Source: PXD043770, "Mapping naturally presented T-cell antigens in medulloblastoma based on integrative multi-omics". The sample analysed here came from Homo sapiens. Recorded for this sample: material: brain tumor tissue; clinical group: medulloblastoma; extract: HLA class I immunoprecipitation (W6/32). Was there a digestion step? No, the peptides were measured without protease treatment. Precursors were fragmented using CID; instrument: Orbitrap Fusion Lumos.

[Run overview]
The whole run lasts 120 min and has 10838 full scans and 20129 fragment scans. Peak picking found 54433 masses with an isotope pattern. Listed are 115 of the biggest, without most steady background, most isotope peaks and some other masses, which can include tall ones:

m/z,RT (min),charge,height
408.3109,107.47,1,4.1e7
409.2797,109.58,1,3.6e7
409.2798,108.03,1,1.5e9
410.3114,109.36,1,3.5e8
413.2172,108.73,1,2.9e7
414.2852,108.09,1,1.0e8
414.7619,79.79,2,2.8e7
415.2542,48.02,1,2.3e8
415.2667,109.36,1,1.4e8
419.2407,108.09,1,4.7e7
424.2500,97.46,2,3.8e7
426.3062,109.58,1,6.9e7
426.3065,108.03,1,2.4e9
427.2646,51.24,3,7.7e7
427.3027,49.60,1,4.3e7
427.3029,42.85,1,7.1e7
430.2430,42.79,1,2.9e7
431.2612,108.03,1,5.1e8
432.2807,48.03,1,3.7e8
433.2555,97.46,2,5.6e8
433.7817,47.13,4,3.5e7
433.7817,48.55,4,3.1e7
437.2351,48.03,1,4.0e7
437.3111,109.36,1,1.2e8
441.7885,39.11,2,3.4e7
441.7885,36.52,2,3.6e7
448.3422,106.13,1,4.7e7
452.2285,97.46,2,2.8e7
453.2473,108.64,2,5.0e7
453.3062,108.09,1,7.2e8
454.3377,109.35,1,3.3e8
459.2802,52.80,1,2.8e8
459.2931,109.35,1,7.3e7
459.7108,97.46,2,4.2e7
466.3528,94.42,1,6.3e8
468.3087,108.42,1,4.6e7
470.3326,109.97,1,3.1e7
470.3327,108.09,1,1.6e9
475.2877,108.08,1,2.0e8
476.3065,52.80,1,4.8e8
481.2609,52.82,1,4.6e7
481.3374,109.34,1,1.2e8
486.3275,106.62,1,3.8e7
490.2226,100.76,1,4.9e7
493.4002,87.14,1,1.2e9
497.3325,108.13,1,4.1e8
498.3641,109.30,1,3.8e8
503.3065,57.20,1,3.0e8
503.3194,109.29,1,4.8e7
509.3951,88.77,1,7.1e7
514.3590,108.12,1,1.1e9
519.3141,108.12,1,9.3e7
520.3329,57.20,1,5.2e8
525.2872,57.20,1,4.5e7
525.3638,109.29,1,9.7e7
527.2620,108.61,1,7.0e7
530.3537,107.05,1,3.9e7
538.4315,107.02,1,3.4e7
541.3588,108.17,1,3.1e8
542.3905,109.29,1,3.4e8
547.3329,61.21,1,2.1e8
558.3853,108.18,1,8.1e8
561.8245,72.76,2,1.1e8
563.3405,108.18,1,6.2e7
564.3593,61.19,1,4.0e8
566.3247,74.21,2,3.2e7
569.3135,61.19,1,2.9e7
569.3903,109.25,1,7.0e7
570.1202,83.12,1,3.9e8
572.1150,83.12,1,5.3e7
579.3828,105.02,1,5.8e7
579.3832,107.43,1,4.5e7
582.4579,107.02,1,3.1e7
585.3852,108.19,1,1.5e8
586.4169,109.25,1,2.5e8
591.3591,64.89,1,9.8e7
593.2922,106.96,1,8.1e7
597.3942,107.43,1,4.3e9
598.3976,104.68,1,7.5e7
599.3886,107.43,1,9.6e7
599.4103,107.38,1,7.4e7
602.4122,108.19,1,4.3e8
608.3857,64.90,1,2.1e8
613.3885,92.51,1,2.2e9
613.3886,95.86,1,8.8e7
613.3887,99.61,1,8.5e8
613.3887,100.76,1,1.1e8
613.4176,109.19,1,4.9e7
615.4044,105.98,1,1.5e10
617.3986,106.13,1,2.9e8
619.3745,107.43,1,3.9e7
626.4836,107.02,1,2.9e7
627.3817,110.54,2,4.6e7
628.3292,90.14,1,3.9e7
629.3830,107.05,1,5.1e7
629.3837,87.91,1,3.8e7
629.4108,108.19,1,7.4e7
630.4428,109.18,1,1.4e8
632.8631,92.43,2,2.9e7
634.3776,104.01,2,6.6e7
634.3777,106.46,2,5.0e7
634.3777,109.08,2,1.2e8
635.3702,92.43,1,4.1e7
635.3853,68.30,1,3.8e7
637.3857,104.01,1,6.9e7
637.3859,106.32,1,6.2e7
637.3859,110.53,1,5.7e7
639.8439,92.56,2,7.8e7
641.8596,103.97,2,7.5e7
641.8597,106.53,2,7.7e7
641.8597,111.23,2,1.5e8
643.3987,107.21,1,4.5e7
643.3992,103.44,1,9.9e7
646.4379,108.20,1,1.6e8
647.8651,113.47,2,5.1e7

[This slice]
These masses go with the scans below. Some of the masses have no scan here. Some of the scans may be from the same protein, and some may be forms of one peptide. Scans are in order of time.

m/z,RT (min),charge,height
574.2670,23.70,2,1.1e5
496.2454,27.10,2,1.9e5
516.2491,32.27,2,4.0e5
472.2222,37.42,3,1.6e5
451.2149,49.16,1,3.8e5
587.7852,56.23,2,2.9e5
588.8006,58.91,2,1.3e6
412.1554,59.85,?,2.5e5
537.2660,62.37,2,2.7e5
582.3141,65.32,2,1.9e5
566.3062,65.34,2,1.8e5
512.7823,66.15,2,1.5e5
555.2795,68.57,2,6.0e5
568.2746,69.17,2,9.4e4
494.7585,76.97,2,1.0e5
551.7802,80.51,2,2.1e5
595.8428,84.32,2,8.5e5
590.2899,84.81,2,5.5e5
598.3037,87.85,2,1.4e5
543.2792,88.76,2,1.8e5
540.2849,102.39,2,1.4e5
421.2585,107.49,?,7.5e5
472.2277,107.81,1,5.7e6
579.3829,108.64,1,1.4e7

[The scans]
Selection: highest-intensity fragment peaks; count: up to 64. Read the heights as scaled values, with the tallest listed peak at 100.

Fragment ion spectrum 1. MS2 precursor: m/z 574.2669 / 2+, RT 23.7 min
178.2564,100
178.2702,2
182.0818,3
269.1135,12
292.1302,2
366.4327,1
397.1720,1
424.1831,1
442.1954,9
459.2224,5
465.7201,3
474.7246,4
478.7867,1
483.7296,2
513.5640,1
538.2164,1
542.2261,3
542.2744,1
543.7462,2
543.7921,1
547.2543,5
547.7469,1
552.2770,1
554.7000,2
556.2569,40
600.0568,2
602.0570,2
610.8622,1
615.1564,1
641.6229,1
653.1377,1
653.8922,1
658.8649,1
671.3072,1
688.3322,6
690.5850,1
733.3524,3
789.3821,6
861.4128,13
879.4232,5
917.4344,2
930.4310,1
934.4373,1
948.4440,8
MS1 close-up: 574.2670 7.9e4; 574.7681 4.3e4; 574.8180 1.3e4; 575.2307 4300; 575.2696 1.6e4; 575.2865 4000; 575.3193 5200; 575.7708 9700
Suggested sequence: ETQTKYQSY
Confidence in the match: 99%
Protein: Histone-lysine N-methyltransferase NSD3 (NSD3, Q9BZ95)
Peaks accounted for:
182.0818 → y1
269.1135 → y2
397.1720 → y3
688.3322 → y5
789.3821 → y6
917.4344 → y7
459.2224 → y7^2
879.4232 → b7
483.7296 → b8^2
542.2261 → y4-H2O
671.3072 → y5-NH3
442.1954 → b4-H2O
733.3524 → b6-H2O
861.4128 → b7-H2O
948.4440 → b8-H2O
474.7246 → b8-H2O^2

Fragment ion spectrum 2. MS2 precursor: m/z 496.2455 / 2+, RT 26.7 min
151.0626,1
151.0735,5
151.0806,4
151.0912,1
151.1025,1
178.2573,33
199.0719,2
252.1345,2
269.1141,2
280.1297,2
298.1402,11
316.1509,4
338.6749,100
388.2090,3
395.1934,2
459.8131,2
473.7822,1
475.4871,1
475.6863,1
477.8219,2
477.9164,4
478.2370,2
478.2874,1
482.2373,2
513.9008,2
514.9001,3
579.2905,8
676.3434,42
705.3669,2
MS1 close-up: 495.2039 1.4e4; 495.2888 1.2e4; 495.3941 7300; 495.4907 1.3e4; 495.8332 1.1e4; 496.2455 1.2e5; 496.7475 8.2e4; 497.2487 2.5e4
Suggested sequence: ESVPPGRSY
Confidence in the match: 99%
Protein: Tensin-1 (TNS1, Q9HBL0)
Peaks accounted for:
269.1141 → y2
482.2373 → y4
579.2905 → y5
676.3434 → y6
338.6749 → y6^2
388.2090 → y7^2
316.1509 → b3
199.0719 → b2-H2O
298.1402 → b3-H2O
395.1934 → b4-H2O
705.3669 → b7-H2O
252.1345 → internal-PPG

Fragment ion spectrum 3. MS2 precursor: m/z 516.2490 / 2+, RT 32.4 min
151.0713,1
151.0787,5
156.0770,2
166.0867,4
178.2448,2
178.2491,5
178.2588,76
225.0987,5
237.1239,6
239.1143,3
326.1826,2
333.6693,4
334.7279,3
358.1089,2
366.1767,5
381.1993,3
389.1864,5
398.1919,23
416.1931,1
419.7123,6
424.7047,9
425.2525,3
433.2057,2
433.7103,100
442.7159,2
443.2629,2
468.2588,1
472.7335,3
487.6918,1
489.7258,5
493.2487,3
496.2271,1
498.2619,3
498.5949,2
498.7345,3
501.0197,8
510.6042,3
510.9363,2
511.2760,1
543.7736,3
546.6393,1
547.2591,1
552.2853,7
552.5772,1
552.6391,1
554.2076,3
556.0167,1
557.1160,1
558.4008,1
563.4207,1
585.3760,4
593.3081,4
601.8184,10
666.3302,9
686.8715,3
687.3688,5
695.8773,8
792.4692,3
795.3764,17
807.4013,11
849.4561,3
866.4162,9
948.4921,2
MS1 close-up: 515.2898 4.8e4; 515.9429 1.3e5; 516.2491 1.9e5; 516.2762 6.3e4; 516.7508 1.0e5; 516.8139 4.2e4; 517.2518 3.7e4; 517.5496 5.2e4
Suggested sequence: SHRDGLEAF
Confidence in the match: 99%
Protein: Regulator of G-protein signaling 18 (RGS18, Q9NS28)
Peaks accounted for:
166.0867 → y1
237.1239 → y2
807.4013 → y7
472.7335 → y8^2
225.0987 → b2
381.1993 → b3
496.2271 → b4
666.3302 → b6
333.6693 → b6^2
795.3764 → b7
398.1919 → b7^2
866.4162 → b8
433.7103 → b8^2
389.1864 → b7-H2O^2
424.7047 → b8-H2O^2

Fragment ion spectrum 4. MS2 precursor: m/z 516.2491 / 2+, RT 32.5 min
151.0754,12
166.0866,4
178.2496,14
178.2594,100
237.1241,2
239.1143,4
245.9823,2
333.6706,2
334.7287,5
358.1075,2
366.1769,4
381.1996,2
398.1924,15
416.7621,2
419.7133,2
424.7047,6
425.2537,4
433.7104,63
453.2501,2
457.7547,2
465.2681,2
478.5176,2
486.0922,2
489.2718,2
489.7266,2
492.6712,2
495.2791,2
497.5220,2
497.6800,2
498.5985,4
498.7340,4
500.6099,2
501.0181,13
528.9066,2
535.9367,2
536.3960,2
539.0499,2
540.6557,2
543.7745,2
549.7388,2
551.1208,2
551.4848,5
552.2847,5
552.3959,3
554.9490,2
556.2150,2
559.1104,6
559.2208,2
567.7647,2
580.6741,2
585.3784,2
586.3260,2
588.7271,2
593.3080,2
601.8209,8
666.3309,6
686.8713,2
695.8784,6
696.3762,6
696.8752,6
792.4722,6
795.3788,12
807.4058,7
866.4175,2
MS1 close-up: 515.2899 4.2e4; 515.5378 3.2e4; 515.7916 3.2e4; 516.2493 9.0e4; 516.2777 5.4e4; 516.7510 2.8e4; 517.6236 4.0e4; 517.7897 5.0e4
Same precursor as scan 3 and at about the same time. The peaks in common include that scan's b6^2, b7, b7^2, b8, b8^2, y1, y2 and y7.
Suggested sequence: SHRDGLEAF
Confidence in the match: 99%
Protein: Regulator of G-protein signaling 18 (RGS18, Q9NS28)
Peaks accounted for:
166.0866 → y1
237.1241 → y2
807.4058 → y7
381.1996 → b3
666.3309 → b6
333.6706 → b6^2
795.3788 → b7
398.1924 → b7^2
866.4175 → b8
433.7104 → b8^2
424.7047 → b8-H2O^2

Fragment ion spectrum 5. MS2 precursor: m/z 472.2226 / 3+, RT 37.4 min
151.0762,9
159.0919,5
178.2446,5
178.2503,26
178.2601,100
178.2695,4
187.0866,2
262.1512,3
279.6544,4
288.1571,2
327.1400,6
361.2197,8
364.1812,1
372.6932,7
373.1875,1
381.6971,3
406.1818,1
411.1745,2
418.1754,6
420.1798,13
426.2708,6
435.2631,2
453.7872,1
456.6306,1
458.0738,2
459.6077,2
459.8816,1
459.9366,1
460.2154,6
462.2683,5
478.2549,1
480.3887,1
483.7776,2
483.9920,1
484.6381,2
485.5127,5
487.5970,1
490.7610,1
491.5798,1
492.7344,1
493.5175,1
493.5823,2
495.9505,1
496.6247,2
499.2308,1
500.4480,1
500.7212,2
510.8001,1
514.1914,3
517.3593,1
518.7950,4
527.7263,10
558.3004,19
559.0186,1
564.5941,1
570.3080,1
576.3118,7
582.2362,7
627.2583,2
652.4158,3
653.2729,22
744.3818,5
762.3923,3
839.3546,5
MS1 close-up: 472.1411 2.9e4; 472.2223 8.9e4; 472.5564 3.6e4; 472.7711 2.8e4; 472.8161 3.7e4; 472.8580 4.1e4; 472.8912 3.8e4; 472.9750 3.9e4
Suggested sequence: RYM[+15.9949]DAWNTVSR
Confidence in the match: 99%
Protein: Mitochondrial import inner membrane translocase subunit Tim13 (TIMM13, Q9Y5L4)
Peaks accounted for:
262.1512 → y2
361.2197 → y3
462.2683 → y4
576.3118 → y5
762.3923 → y6
381.6971 → y6^2
582.2362 → b4
653.2729 → b5
327.1400 → b5^2
839.3546 → b6
420.1798 → b6^2
527.7263 → b8^2
558.3004 → y5-H2O
279.6544 → y5-H2O^2
744.3818 → y6-H2O
372.6932 → y6-H2O^2
373.1875 → y6-NH3^2
411.1745 → b6-H2O^2
288.1571 → internal-TVS
159.0919 → imm. W

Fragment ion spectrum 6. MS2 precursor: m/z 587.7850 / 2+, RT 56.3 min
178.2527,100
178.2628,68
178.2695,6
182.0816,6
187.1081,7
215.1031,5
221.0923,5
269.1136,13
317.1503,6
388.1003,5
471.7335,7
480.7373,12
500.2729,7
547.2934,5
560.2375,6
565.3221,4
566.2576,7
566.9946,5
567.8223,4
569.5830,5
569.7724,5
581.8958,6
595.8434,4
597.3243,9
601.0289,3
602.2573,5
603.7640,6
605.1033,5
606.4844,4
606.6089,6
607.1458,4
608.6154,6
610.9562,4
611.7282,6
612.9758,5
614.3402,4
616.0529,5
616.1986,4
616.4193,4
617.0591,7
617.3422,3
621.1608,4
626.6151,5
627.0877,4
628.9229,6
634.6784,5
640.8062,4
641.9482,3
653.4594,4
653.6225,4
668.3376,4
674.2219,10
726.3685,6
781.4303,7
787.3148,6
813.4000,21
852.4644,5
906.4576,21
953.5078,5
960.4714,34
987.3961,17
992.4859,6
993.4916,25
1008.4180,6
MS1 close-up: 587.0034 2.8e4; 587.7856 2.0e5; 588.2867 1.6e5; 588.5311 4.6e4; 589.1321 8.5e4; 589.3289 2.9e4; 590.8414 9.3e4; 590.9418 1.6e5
Suggested sequence: DVFSEKSLSY
Confidence in the match: 99%
Protein: MAGUK p55 subfamily member 3 (MPP3, Q13368)
Peaks accounted for:
182.0816 → y1
269.1136 → y2
597.3243 → y5
726.3685 → y6
813.4000 → y7
960.4714 → y8
480.7373 → y8^2
215.1031 → b2
906.4576 → b8
993.4916 → b9
471.7335 → y8-H2O^2
560.2375 → b5-H2O
187.1081 → a2

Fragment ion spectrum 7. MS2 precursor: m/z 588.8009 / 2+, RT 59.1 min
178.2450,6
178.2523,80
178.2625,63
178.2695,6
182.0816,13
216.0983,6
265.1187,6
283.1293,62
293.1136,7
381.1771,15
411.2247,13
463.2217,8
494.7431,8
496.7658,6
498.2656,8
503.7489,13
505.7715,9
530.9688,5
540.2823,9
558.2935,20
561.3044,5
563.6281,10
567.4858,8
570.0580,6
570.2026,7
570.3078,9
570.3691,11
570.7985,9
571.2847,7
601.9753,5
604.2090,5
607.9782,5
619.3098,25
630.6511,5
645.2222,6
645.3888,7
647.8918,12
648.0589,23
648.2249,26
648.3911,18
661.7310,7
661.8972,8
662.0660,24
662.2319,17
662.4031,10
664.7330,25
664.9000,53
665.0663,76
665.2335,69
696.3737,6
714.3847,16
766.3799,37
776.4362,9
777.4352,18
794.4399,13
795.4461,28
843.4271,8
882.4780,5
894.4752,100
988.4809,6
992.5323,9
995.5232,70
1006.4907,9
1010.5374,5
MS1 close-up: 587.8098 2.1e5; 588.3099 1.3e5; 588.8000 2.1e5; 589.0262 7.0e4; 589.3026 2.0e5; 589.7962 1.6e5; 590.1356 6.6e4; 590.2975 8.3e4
Suggested sequence: GIYEGVFKTY
Confidence in the match: 99%
Protein: Ataxin-2 (ATXN2, Q99700)
Peaks accounted for:
182.0816 → y1
283.1293 → y2
411.2247 → y3
558.2935 → y4
714.3847 → y6
843.4271 → y7
1006.4907 → y8
503.7489 → y8^2
463.2217 → b4
619.3098 → b6
766.3799 → b7
894.4752 → b8
995.5232 → b9
498.2656 → b9^2
265.1187 → y2-H2O
540.2823 → y4-H2O
696.3737 → y6-H2O
988.4809 → y8-H2O
494.7431 → y8-H2O^2

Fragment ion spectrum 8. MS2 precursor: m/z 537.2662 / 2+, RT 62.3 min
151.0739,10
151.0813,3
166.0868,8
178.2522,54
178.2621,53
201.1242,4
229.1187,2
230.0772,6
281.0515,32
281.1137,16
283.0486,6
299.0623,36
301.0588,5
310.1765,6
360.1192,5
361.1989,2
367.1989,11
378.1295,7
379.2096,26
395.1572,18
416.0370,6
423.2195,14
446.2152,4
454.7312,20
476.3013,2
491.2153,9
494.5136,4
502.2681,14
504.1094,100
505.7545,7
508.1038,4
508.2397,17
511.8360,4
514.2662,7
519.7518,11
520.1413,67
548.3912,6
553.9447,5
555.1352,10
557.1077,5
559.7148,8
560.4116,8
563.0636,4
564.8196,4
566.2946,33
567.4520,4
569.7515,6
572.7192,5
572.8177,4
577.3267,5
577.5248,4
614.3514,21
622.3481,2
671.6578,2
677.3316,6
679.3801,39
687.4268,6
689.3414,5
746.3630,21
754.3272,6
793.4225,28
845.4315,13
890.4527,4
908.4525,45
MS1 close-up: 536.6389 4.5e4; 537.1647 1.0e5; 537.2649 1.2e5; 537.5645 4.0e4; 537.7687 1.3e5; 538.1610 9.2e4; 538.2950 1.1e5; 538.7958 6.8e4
Suggested sequence: THVDILNDF
Confidence in the match: 95%
Protein: Uridine 5'-monophosphate synthase (UMPS, P11172)
Peaks accounted for:
166.0868 → y1
281.1137 → y2
395.1572 → y3
508.2397 → y4
566.2946 → b5
679.3801 → b6
793.4225 → b7
908.4525 → b8
454.7312 → b8^2
378.1295 → y3-NH3
491.2153 → y4-NH3
446.2152 → b8-NH3^2

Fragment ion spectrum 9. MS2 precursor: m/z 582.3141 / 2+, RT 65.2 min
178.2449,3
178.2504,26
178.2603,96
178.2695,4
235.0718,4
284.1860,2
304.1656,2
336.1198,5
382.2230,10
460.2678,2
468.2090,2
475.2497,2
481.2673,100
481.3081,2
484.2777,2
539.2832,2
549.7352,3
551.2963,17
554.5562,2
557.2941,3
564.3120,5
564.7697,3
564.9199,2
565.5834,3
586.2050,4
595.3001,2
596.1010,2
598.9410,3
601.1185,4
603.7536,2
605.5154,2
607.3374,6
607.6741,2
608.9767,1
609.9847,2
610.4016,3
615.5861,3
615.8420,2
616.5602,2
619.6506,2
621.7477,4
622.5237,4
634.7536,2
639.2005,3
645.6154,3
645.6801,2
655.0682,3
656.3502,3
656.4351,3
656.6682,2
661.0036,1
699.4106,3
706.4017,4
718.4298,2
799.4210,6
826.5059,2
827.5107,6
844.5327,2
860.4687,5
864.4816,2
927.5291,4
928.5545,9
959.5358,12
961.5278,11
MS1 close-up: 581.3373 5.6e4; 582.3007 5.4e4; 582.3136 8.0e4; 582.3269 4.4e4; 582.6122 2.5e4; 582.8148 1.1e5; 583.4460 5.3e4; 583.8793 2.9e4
Suggested sequence: TTPSAVFRVW
Confidence in the match: 99%
Protein: Aladin (AAAS, Q9NRG9)
Peaks accounted for:
304.1656 → y2
460.2678 → y3
607.3374 → y4
706.4017 → y5
864.4816 → y7
961.5278 → y8
481.2673 → y8^2
557.2941 → b6
860.4687 → b8
959.5358 → b9
539.2832 → b6-H2O

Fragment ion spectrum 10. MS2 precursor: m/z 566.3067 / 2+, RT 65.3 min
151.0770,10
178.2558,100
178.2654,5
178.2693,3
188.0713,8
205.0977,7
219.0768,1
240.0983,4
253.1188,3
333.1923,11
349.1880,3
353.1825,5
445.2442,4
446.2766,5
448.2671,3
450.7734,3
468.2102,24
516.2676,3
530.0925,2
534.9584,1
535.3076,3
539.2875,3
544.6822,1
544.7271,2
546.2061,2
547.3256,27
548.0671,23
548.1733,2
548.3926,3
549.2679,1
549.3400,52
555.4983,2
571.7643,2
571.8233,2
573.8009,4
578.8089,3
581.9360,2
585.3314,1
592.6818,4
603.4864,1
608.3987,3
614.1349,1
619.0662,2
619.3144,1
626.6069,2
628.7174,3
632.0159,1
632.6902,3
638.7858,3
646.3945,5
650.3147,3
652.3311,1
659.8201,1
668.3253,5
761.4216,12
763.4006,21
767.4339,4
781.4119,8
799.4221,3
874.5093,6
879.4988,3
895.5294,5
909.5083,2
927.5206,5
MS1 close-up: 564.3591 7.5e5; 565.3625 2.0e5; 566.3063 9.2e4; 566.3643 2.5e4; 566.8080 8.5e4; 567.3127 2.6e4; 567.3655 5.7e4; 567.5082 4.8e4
Suggested sequence: EQIDVTLKW
Confidence in the match: 99%
Protein: Small ribosomal subunit protein mS39 (PTCD3, Q96EY7)
Peaks accounted for:
205.0977 → y1
333.1923 → y2
446.2766 → y3
547.3256 → y4
646.3945 → y5
761.4216 → y6
874.5093 → y7
799.4221 → b7
927.5206 → b8
240.0983 → b2-H2O
353.1825 → b3-H2O
468.2102 → b4-H2O
668.3253 → b6-H2O
781.4119 → b7-H2O
909.5083 → b8-H2O

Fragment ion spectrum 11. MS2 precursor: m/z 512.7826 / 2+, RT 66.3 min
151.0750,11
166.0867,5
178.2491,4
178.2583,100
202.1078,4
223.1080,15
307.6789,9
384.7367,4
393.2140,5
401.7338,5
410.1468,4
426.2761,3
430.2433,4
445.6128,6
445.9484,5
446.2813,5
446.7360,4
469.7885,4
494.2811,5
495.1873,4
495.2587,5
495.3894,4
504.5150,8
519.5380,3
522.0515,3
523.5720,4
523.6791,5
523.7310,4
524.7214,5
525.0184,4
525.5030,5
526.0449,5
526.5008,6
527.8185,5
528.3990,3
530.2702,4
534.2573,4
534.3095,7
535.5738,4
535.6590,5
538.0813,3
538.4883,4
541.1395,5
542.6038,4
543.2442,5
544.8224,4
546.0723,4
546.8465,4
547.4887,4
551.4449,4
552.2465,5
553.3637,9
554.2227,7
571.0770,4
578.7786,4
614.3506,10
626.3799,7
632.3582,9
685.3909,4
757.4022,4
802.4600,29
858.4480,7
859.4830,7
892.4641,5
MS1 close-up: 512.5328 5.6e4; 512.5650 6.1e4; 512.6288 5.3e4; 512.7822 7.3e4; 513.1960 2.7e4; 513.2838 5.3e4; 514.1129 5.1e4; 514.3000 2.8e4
Suggested sequence: GRSAFIGIGF
Confidence in the match: 90%
Protein: Adaptin ear-binding coat-associated protein 1 (NECAP1, Q8NC96)
Peaks accounted for:
166.0867 → y1
223.1080 → y2
393.2140 → y4
632.3582 → b6
802.4600 → b8
401.7338 → b8^2
859.4830 → b9
430.2433 → b9^2
307.6789 → b6-H2O^2

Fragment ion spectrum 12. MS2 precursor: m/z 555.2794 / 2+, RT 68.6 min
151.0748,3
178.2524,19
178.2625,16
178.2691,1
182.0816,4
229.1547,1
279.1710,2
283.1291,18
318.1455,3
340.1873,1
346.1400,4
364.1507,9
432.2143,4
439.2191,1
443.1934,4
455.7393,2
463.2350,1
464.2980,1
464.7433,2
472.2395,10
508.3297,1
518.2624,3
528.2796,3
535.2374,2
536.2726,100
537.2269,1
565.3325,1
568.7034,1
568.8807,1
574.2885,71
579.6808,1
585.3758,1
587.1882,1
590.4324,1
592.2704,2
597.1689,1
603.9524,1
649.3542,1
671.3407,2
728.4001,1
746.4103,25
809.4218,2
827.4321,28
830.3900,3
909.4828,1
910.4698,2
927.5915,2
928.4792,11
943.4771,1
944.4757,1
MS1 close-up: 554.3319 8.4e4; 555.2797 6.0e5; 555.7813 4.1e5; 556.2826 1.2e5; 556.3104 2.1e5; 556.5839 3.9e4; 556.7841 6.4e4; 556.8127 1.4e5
Suggested sequence: EAYPLPGVTY
Confidence in the match: 99%
Protein: Zinc finger SWIM domain-containing protein 8 (ZSWIM8, A7E2V4)
Peaks accounted for:
182.0816 → y1
283.1291 → y2
439.2191 → y4
536.2726 → y5
649.3542 → y6
746.4103 → y7
364.1507 → b3
574.2885 → b5
671.3407 → b6
827.4321 → b8
928.4792 → b9
518.2624 → y5-H2O
728.4001 → y7-H2O
346.1400 → b3-H2O
443.1934 → b4-H2O
809.4218 → b8-H2O
910.4698 → b9-H2O
565.3325 → internal-PLPGVT

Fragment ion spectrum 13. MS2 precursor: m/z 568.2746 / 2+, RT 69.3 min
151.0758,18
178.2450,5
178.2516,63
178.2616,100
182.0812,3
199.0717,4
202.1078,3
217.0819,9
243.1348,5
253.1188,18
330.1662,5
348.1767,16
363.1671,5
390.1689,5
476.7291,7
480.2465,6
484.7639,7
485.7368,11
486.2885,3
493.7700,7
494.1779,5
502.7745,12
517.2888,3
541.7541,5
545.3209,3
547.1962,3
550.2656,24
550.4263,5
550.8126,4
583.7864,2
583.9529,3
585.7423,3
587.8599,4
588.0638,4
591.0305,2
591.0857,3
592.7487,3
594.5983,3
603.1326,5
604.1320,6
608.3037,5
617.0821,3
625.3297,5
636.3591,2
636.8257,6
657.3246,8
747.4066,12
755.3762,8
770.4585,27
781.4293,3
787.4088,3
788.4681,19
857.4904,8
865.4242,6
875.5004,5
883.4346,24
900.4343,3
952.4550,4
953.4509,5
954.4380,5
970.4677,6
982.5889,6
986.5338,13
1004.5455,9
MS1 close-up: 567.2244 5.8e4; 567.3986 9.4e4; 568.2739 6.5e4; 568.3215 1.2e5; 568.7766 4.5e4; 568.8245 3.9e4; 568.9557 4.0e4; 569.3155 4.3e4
Suggested sequence: EIHDLFQSF
Confidence in the match: 99%
Protein: AarF domain-containing protein kinase 1 (ADCK1, Q86TW2)
Peaks accounted for:
253.1188 → y2
243.1348 → b2
608.3037 → b5
755.3762 → b6
883.4346 → b7
970.4677 → b8
485.7368 → b8^2
363.1671 → y3-H2O
865.4242 → b7-H2O
952.4550 → b8-H2O
476.7291 → b8-H2O^2
953.4509 → b8-H2O isotope
Likely also present: ELIRYISEL, 2+, precursor 568.32. Ions: y3 348.1767, b6 788.4681, b7 875.5004, b8 1004.5455

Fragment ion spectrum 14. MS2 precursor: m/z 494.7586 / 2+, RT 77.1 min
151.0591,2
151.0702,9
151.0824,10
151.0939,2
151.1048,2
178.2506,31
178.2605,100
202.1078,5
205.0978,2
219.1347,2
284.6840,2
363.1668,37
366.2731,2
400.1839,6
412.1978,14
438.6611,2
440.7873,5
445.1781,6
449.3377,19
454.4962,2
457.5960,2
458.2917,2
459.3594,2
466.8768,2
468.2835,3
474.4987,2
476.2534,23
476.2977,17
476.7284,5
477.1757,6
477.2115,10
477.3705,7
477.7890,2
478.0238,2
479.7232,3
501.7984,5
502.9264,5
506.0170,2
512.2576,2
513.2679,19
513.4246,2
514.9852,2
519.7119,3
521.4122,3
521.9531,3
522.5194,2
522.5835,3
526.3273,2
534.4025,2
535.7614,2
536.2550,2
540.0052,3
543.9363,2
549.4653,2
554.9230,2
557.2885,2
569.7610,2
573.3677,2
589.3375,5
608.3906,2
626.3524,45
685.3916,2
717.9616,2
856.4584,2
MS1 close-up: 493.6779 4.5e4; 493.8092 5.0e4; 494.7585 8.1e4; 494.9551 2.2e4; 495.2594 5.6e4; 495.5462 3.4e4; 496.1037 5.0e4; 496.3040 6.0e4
Suggested sequence: GVNELITGW
Confidence in the match: 95%
Protein: BBSome complex member BBS2 (BBS2, Q9BXC9)
Peaks accounted for:
205.0978 → y1
363.1668 → y3
476.2534 → y4
589.3375 → y5
400.1839 → b4
513.2679 → b5
626.3524 → b6

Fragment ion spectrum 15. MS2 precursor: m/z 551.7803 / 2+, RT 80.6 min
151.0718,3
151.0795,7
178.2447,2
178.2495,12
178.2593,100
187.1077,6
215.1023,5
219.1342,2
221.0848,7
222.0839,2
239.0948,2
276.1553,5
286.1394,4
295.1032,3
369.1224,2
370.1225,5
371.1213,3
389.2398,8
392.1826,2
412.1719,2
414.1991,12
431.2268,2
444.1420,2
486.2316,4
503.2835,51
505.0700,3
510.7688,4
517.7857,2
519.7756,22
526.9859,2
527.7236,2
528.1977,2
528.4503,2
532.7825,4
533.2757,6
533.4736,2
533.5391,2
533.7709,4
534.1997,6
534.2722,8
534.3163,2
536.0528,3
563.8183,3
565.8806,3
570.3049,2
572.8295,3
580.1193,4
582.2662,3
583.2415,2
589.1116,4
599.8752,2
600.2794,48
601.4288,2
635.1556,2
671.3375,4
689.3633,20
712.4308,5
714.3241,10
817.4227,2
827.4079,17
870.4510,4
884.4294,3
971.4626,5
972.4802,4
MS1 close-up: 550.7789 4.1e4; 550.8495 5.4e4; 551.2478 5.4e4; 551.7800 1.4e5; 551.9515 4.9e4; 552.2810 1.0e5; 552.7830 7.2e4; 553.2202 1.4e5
Suggested sequence: DVAQWNIGSL
Confidence in the match: 99%
Protein: Lysine-specific demethylase 4B (KDM4B, O94953)
Peaks accounted for:
219.1342 → y2
276.1553 → y3
389.2398 → y4
503.2835 → y5
689.3633 → y6
817.4227 → y7
215.1023 → b2
286.1394 → b3
414.1991 → b4
600.2794 → b5
714.3241 → b6
827.4079 → b7
884.4294 → b8
971.4626 → b9
870.4510 → y8-H2O
582.2662 → b5-H2O
187.1077 → a2

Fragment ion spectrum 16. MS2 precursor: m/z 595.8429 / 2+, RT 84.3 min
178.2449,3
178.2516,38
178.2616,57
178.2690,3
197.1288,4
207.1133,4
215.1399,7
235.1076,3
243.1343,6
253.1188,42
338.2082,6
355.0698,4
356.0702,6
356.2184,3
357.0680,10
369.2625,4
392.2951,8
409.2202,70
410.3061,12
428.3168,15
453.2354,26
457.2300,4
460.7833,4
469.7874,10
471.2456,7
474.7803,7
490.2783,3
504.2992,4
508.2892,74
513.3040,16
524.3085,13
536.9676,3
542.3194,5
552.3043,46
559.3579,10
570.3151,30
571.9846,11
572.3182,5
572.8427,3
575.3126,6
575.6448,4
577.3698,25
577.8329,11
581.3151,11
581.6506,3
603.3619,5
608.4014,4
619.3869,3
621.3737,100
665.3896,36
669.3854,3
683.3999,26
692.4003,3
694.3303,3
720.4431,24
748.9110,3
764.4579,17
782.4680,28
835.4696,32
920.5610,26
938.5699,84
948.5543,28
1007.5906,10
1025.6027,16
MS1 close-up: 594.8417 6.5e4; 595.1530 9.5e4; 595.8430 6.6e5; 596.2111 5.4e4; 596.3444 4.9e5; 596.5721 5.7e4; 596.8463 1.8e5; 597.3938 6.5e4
Suggested sequence: EILDVIVRSF
Confidence in the match: 99%
Protein: Isoleucine--tRNA ligase, mitochondrial (IARS2, Q9NSE4)
Peaks accounted for:
253.1188 → y2
409.2202 → y3
508.2892 → y4
621.3737 → y5
720.4431 → y6
835.4696 → y7
948.5543 → y8
474.7803 → y8^2
243.1343 → b2
356.2184 → b3
471.2456 → b4
570.3151 → b5
683.3999 → b6
782.4680 → b7
938.5699 → b8
469.7874 → b8^2
1025.6027 → b9
513.3040 → b9^2
235.1076 → y2-H2O
490.2783 → y4-H2O
603.3619 → y5-H2O
338.2082 → b3-H2O
453.2354 → b4-H2O
552.3043 → b5-H2O
665.3896 → b6-H2O
764.4579 → b7-H2O
920.5610 → b8-H2O
460.7833 → b8-H2O^2
1007.5906 → b9-H2O
504.2992 → b9-H2O^2
215.1399 → a2
542.3194 → a5
369.2625 → internal-IVR

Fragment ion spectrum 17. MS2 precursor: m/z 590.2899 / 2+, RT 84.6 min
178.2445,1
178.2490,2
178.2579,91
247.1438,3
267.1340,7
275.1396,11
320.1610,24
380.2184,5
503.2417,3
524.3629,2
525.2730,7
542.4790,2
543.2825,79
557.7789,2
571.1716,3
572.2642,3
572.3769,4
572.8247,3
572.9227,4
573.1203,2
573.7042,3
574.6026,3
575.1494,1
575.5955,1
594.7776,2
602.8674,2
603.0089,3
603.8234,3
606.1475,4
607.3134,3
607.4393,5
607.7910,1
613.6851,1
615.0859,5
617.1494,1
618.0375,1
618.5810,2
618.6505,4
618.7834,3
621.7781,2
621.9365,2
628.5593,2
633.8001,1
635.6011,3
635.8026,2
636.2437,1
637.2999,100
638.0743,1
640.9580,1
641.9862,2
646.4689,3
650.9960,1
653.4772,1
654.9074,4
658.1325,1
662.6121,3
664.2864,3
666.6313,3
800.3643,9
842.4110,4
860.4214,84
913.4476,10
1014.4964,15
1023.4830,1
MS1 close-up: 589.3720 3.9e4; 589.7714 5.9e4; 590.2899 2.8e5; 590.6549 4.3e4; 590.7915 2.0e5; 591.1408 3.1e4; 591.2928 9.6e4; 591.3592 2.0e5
Suggested sequence: GVYPGYYLTF
Confidence in the match: 99%
Protein: Membrane-bound glycerophospholipid O-acyltransferase 2 (MBOAT2, Q6ZWT7)
Peaks accounted for:
267.1340 → y2
380.2184 → y3
543.2825 → y4
860.4214 → y7
1023.4830 → y8
320.1610 → b3
637.2999 → b6
800.3643 → b7
913.4476 → b8
1014.4964 → b9
525.2730 → y4-H2O
842.4110 → y7-H2O

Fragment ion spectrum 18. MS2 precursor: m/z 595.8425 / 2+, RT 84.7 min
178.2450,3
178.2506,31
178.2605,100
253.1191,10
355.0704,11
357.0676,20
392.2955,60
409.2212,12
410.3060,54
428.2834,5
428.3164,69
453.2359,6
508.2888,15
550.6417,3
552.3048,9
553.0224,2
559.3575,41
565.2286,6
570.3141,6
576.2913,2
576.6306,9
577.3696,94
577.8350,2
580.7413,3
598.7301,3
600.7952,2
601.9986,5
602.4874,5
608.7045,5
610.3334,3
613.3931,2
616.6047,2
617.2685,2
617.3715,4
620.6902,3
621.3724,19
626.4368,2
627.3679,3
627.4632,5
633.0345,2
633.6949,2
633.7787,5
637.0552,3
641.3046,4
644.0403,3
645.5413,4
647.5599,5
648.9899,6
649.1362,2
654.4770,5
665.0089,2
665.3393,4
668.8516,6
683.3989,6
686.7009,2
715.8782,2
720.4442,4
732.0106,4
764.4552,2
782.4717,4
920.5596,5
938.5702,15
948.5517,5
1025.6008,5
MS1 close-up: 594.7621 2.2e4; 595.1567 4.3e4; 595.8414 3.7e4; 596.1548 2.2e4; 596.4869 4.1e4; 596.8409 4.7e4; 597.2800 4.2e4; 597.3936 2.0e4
Same precursor as scan 16 and at about the same time. Recurring here: scan 16's b8, b9, y2, y3, y4, y5, y6 and y8.
Suggested sequence: EILDVIVRSF
Confidence in the match: 99%
Protein: Isoleucine--tRNA ligase, mitochondrial (IARS2, Q9NSE4)
Peaks accounted for:
253.1191 → y2
409.2212 → y3
508.2888 → y4
621.3724 → y5
720.4442 → y6
948.5517 → y8
570.3141 → b5
683.3989 → b6
782.4717 → b7
938.5702 → b8
1025.6008 → b9
453.2359 → b4-H2O
552.3048 → b5-H2O
764.4552 → b7-H2O
920.5596 → b8-H2O

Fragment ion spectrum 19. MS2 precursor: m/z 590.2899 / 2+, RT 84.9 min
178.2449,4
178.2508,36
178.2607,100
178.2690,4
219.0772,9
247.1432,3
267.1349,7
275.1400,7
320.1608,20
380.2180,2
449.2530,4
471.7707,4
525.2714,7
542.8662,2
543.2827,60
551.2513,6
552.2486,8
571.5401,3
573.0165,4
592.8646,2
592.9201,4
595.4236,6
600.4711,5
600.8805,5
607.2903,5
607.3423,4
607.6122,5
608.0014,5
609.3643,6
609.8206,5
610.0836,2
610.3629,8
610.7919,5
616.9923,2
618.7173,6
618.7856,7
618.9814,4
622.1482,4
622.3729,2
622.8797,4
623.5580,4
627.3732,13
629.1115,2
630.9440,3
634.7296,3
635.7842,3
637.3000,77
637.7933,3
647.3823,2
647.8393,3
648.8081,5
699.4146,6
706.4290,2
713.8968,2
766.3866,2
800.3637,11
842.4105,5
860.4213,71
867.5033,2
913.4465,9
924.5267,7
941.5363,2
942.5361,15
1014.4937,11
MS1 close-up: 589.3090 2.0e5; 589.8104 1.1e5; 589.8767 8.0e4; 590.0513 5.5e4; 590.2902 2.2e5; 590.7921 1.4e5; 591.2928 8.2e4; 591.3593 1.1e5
Same precursor as scan 17 and at about the same time. Recurring here: scan 17's b6, b7, b8, b9, y2, y3, y4 and y7.
Suggested sequence: GVYPGYYLTF
Confidence in the match: 99%
Protein: Membrane-bound glycerophospholipid O-acyltransferase 2 (MBOAT2, Q6ZWT7)
Peaks accounted for:
267.1349 → y2
380.2180 → y3
543.2827 → y4
860.4213 → y7
320.1608 → b3
637.3000 → b6
800.3637 → b7
913.4465 → b8
1014.4937 → b9
525.2714 → y4-H2O
842.4105 → y7-H2O

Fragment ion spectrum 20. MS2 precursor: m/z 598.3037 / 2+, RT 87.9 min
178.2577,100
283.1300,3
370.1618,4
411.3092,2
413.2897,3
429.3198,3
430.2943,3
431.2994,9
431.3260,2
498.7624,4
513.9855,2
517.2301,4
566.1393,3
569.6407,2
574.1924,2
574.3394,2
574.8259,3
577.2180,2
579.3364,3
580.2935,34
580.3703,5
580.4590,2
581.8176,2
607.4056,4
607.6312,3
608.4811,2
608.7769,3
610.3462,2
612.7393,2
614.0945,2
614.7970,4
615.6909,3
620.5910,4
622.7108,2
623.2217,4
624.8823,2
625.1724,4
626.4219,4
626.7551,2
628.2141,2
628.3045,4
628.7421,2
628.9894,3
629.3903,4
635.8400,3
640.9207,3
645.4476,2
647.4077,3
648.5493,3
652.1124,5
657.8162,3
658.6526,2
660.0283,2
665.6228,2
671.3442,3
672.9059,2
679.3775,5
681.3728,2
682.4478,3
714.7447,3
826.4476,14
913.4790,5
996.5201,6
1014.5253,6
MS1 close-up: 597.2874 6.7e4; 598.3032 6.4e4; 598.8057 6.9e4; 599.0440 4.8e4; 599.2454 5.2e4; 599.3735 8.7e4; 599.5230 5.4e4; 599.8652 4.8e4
Suggested sequence: DILHSLFSTY
Confidence in the match: 90%
Protein: Ran-binding protein 6 (RANBP6, O60518)
Peaks accounted for:
283.1300 → y2
370.1618 → y3
517.2301 → y4
679.3775 → b6
826.4476 → b7
913.4790 → b8
1014.5253 → b9
996.5201 → b9-H2O
498.7624 → b9-H2O^2

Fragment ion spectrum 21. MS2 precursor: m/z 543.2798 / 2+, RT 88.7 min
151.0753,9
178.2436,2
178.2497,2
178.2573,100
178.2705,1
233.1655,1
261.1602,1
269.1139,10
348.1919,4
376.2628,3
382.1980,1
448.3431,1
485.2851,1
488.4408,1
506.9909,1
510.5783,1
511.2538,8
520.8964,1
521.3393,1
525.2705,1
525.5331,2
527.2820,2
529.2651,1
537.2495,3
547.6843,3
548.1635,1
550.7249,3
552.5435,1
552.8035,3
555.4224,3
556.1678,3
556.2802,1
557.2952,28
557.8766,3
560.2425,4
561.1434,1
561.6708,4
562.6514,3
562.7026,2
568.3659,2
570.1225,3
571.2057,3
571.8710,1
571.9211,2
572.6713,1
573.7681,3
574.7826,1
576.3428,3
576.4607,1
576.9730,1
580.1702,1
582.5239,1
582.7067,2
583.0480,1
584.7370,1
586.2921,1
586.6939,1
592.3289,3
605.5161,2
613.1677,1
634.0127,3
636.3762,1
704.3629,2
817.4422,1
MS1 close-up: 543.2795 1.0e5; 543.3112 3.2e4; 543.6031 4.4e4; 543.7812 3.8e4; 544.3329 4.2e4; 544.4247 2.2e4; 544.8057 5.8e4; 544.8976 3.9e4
Suggested sequence: TELVNFLSY
Confidence in the match: 50%
Next best: ETALAAFLSY (prob. 10%)
Fragments explained for the first candidate:
269.1139 → y2
382.1980 → y3
529.2651 → y4
557.2952 → b5
704.3629 → b6
817.4422 → b7
511.2538 → y4-H2O

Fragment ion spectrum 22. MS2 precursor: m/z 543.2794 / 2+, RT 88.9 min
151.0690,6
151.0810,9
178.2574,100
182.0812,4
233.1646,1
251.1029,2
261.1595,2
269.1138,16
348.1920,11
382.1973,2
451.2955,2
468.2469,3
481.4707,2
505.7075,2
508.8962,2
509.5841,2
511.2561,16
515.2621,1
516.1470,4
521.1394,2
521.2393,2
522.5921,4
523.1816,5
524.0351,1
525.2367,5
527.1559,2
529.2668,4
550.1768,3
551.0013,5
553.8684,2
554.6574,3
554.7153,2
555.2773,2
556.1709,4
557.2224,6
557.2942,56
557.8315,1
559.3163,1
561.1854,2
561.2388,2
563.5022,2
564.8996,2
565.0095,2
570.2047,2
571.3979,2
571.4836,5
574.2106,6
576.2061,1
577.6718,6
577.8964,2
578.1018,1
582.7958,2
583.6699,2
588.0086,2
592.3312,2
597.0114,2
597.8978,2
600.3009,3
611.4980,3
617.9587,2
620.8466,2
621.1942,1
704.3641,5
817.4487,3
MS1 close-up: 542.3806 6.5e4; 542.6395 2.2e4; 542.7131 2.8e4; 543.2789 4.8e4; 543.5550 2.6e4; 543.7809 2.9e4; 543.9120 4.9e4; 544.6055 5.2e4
Suggested sequence: ETALAAFLSY
Confidence in the match: 95%
Protein: Sodium/potassium-transporting ATPase subunit alpha-3 (ATP1A3, P13637) (or a close relative)
Peaks accounted for:
182.0812 → y1
269.1138 → y2
382.1973 → y3
529.2668 → y4
600.3009 → y5
557.2942 → b6
704.3641 → b7
817.4487 → b8
251.1029 → y2-H2O
511.2561 → y4-H2O
468.2469 → b5-H2O
348.1920 → internal-FLS

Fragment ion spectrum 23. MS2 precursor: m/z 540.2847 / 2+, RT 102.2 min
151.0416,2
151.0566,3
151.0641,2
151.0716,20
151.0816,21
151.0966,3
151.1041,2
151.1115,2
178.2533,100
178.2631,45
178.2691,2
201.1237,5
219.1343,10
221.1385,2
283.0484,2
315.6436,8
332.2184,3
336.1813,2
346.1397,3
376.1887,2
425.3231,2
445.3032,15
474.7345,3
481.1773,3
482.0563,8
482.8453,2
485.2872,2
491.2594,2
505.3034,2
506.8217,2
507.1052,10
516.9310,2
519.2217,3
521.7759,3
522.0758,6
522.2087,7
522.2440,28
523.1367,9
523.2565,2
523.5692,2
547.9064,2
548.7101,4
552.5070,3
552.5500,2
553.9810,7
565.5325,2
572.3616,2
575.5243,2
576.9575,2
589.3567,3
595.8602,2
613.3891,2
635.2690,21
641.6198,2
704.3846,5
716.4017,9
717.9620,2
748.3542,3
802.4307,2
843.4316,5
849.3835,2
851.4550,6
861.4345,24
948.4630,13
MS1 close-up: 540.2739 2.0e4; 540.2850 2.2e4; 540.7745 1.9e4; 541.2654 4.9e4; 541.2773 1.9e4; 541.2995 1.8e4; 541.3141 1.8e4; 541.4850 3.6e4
Suggested sequence: DIFDGSILSL
Confidence in the match: 99%
Protein: Ubiquitin carboxyl-terminal hydrolase 20 (USP20, Q9Y2K6)
Peaks accounted for:
219.1343 → y2
332.2184 → y3
445.3032 → y4
589.3567 → y6
704.3846 → y7
851.4550 → y8
376.1887 → b3
635.2690 → b6
748.3542 → b7
861.4345 → b8
948.4630 → b9
843.4316 → b8-H2O
201.1237 → a2

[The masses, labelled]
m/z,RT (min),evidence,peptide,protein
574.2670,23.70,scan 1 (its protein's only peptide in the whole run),ETQTKYQSY,NSD3 (rests on one peptide)
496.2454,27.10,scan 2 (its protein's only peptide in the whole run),ESVPPGRSY,TNS1 (rests on one peptide)
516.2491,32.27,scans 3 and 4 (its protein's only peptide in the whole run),SHRDGLEAF,RGS18 (rests on one peptide)
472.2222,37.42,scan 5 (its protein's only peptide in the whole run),RYM[+15.9949]DAWNTVSR,TIMM13 (rests on one peptide)
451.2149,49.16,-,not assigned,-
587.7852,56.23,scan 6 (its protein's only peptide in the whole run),DVFSEKSLSY,MPP3 (rests on one peptide)
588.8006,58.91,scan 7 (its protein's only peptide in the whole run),GIYEGVFKTY,ATXN2 (rests on one peptide)
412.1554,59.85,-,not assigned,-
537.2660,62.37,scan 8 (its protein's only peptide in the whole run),THVDILNDF,UMPS (rests on one peptide)
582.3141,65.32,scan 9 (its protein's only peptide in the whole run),TTPSAVFRVW,AAAS (rests on one peptide)
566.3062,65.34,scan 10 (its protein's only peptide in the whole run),EQIDVTLKW,PTCD3 (rests on one peptide)
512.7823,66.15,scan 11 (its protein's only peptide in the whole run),GRSAFIGIGF,NECAP1 (rests on one peptide)
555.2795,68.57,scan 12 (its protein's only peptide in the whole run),EAYPLPGVTY,ZSWIM8 (rests on one peptide)
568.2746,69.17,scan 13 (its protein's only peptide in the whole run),EIHDLFQSF,ADCK1 (rests on one peptide)
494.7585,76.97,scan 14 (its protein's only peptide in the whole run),GVNELITGW,BBS2 (rests on one peptide)
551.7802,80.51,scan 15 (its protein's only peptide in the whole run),DVAQWNIGSL,KDM4B (rests on one peptide)
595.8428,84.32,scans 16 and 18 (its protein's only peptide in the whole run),EILDVIVRSF,IARS2 (rests on one peptide)
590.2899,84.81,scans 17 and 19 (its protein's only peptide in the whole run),GVYPGYYLTF,MBOAT2 (rests on one peptide)
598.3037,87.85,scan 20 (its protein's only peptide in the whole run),DILHSLFSTY,RANBP6 (rests on one peptide)
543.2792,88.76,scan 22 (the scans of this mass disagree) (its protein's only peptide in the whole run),ETALAAFLSY,ATP1A3 (or a close relative) (rests on one peptide)
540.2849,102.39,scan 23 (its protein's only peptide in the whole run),DIFDGSILSL,USP20 (rests on one peptide)
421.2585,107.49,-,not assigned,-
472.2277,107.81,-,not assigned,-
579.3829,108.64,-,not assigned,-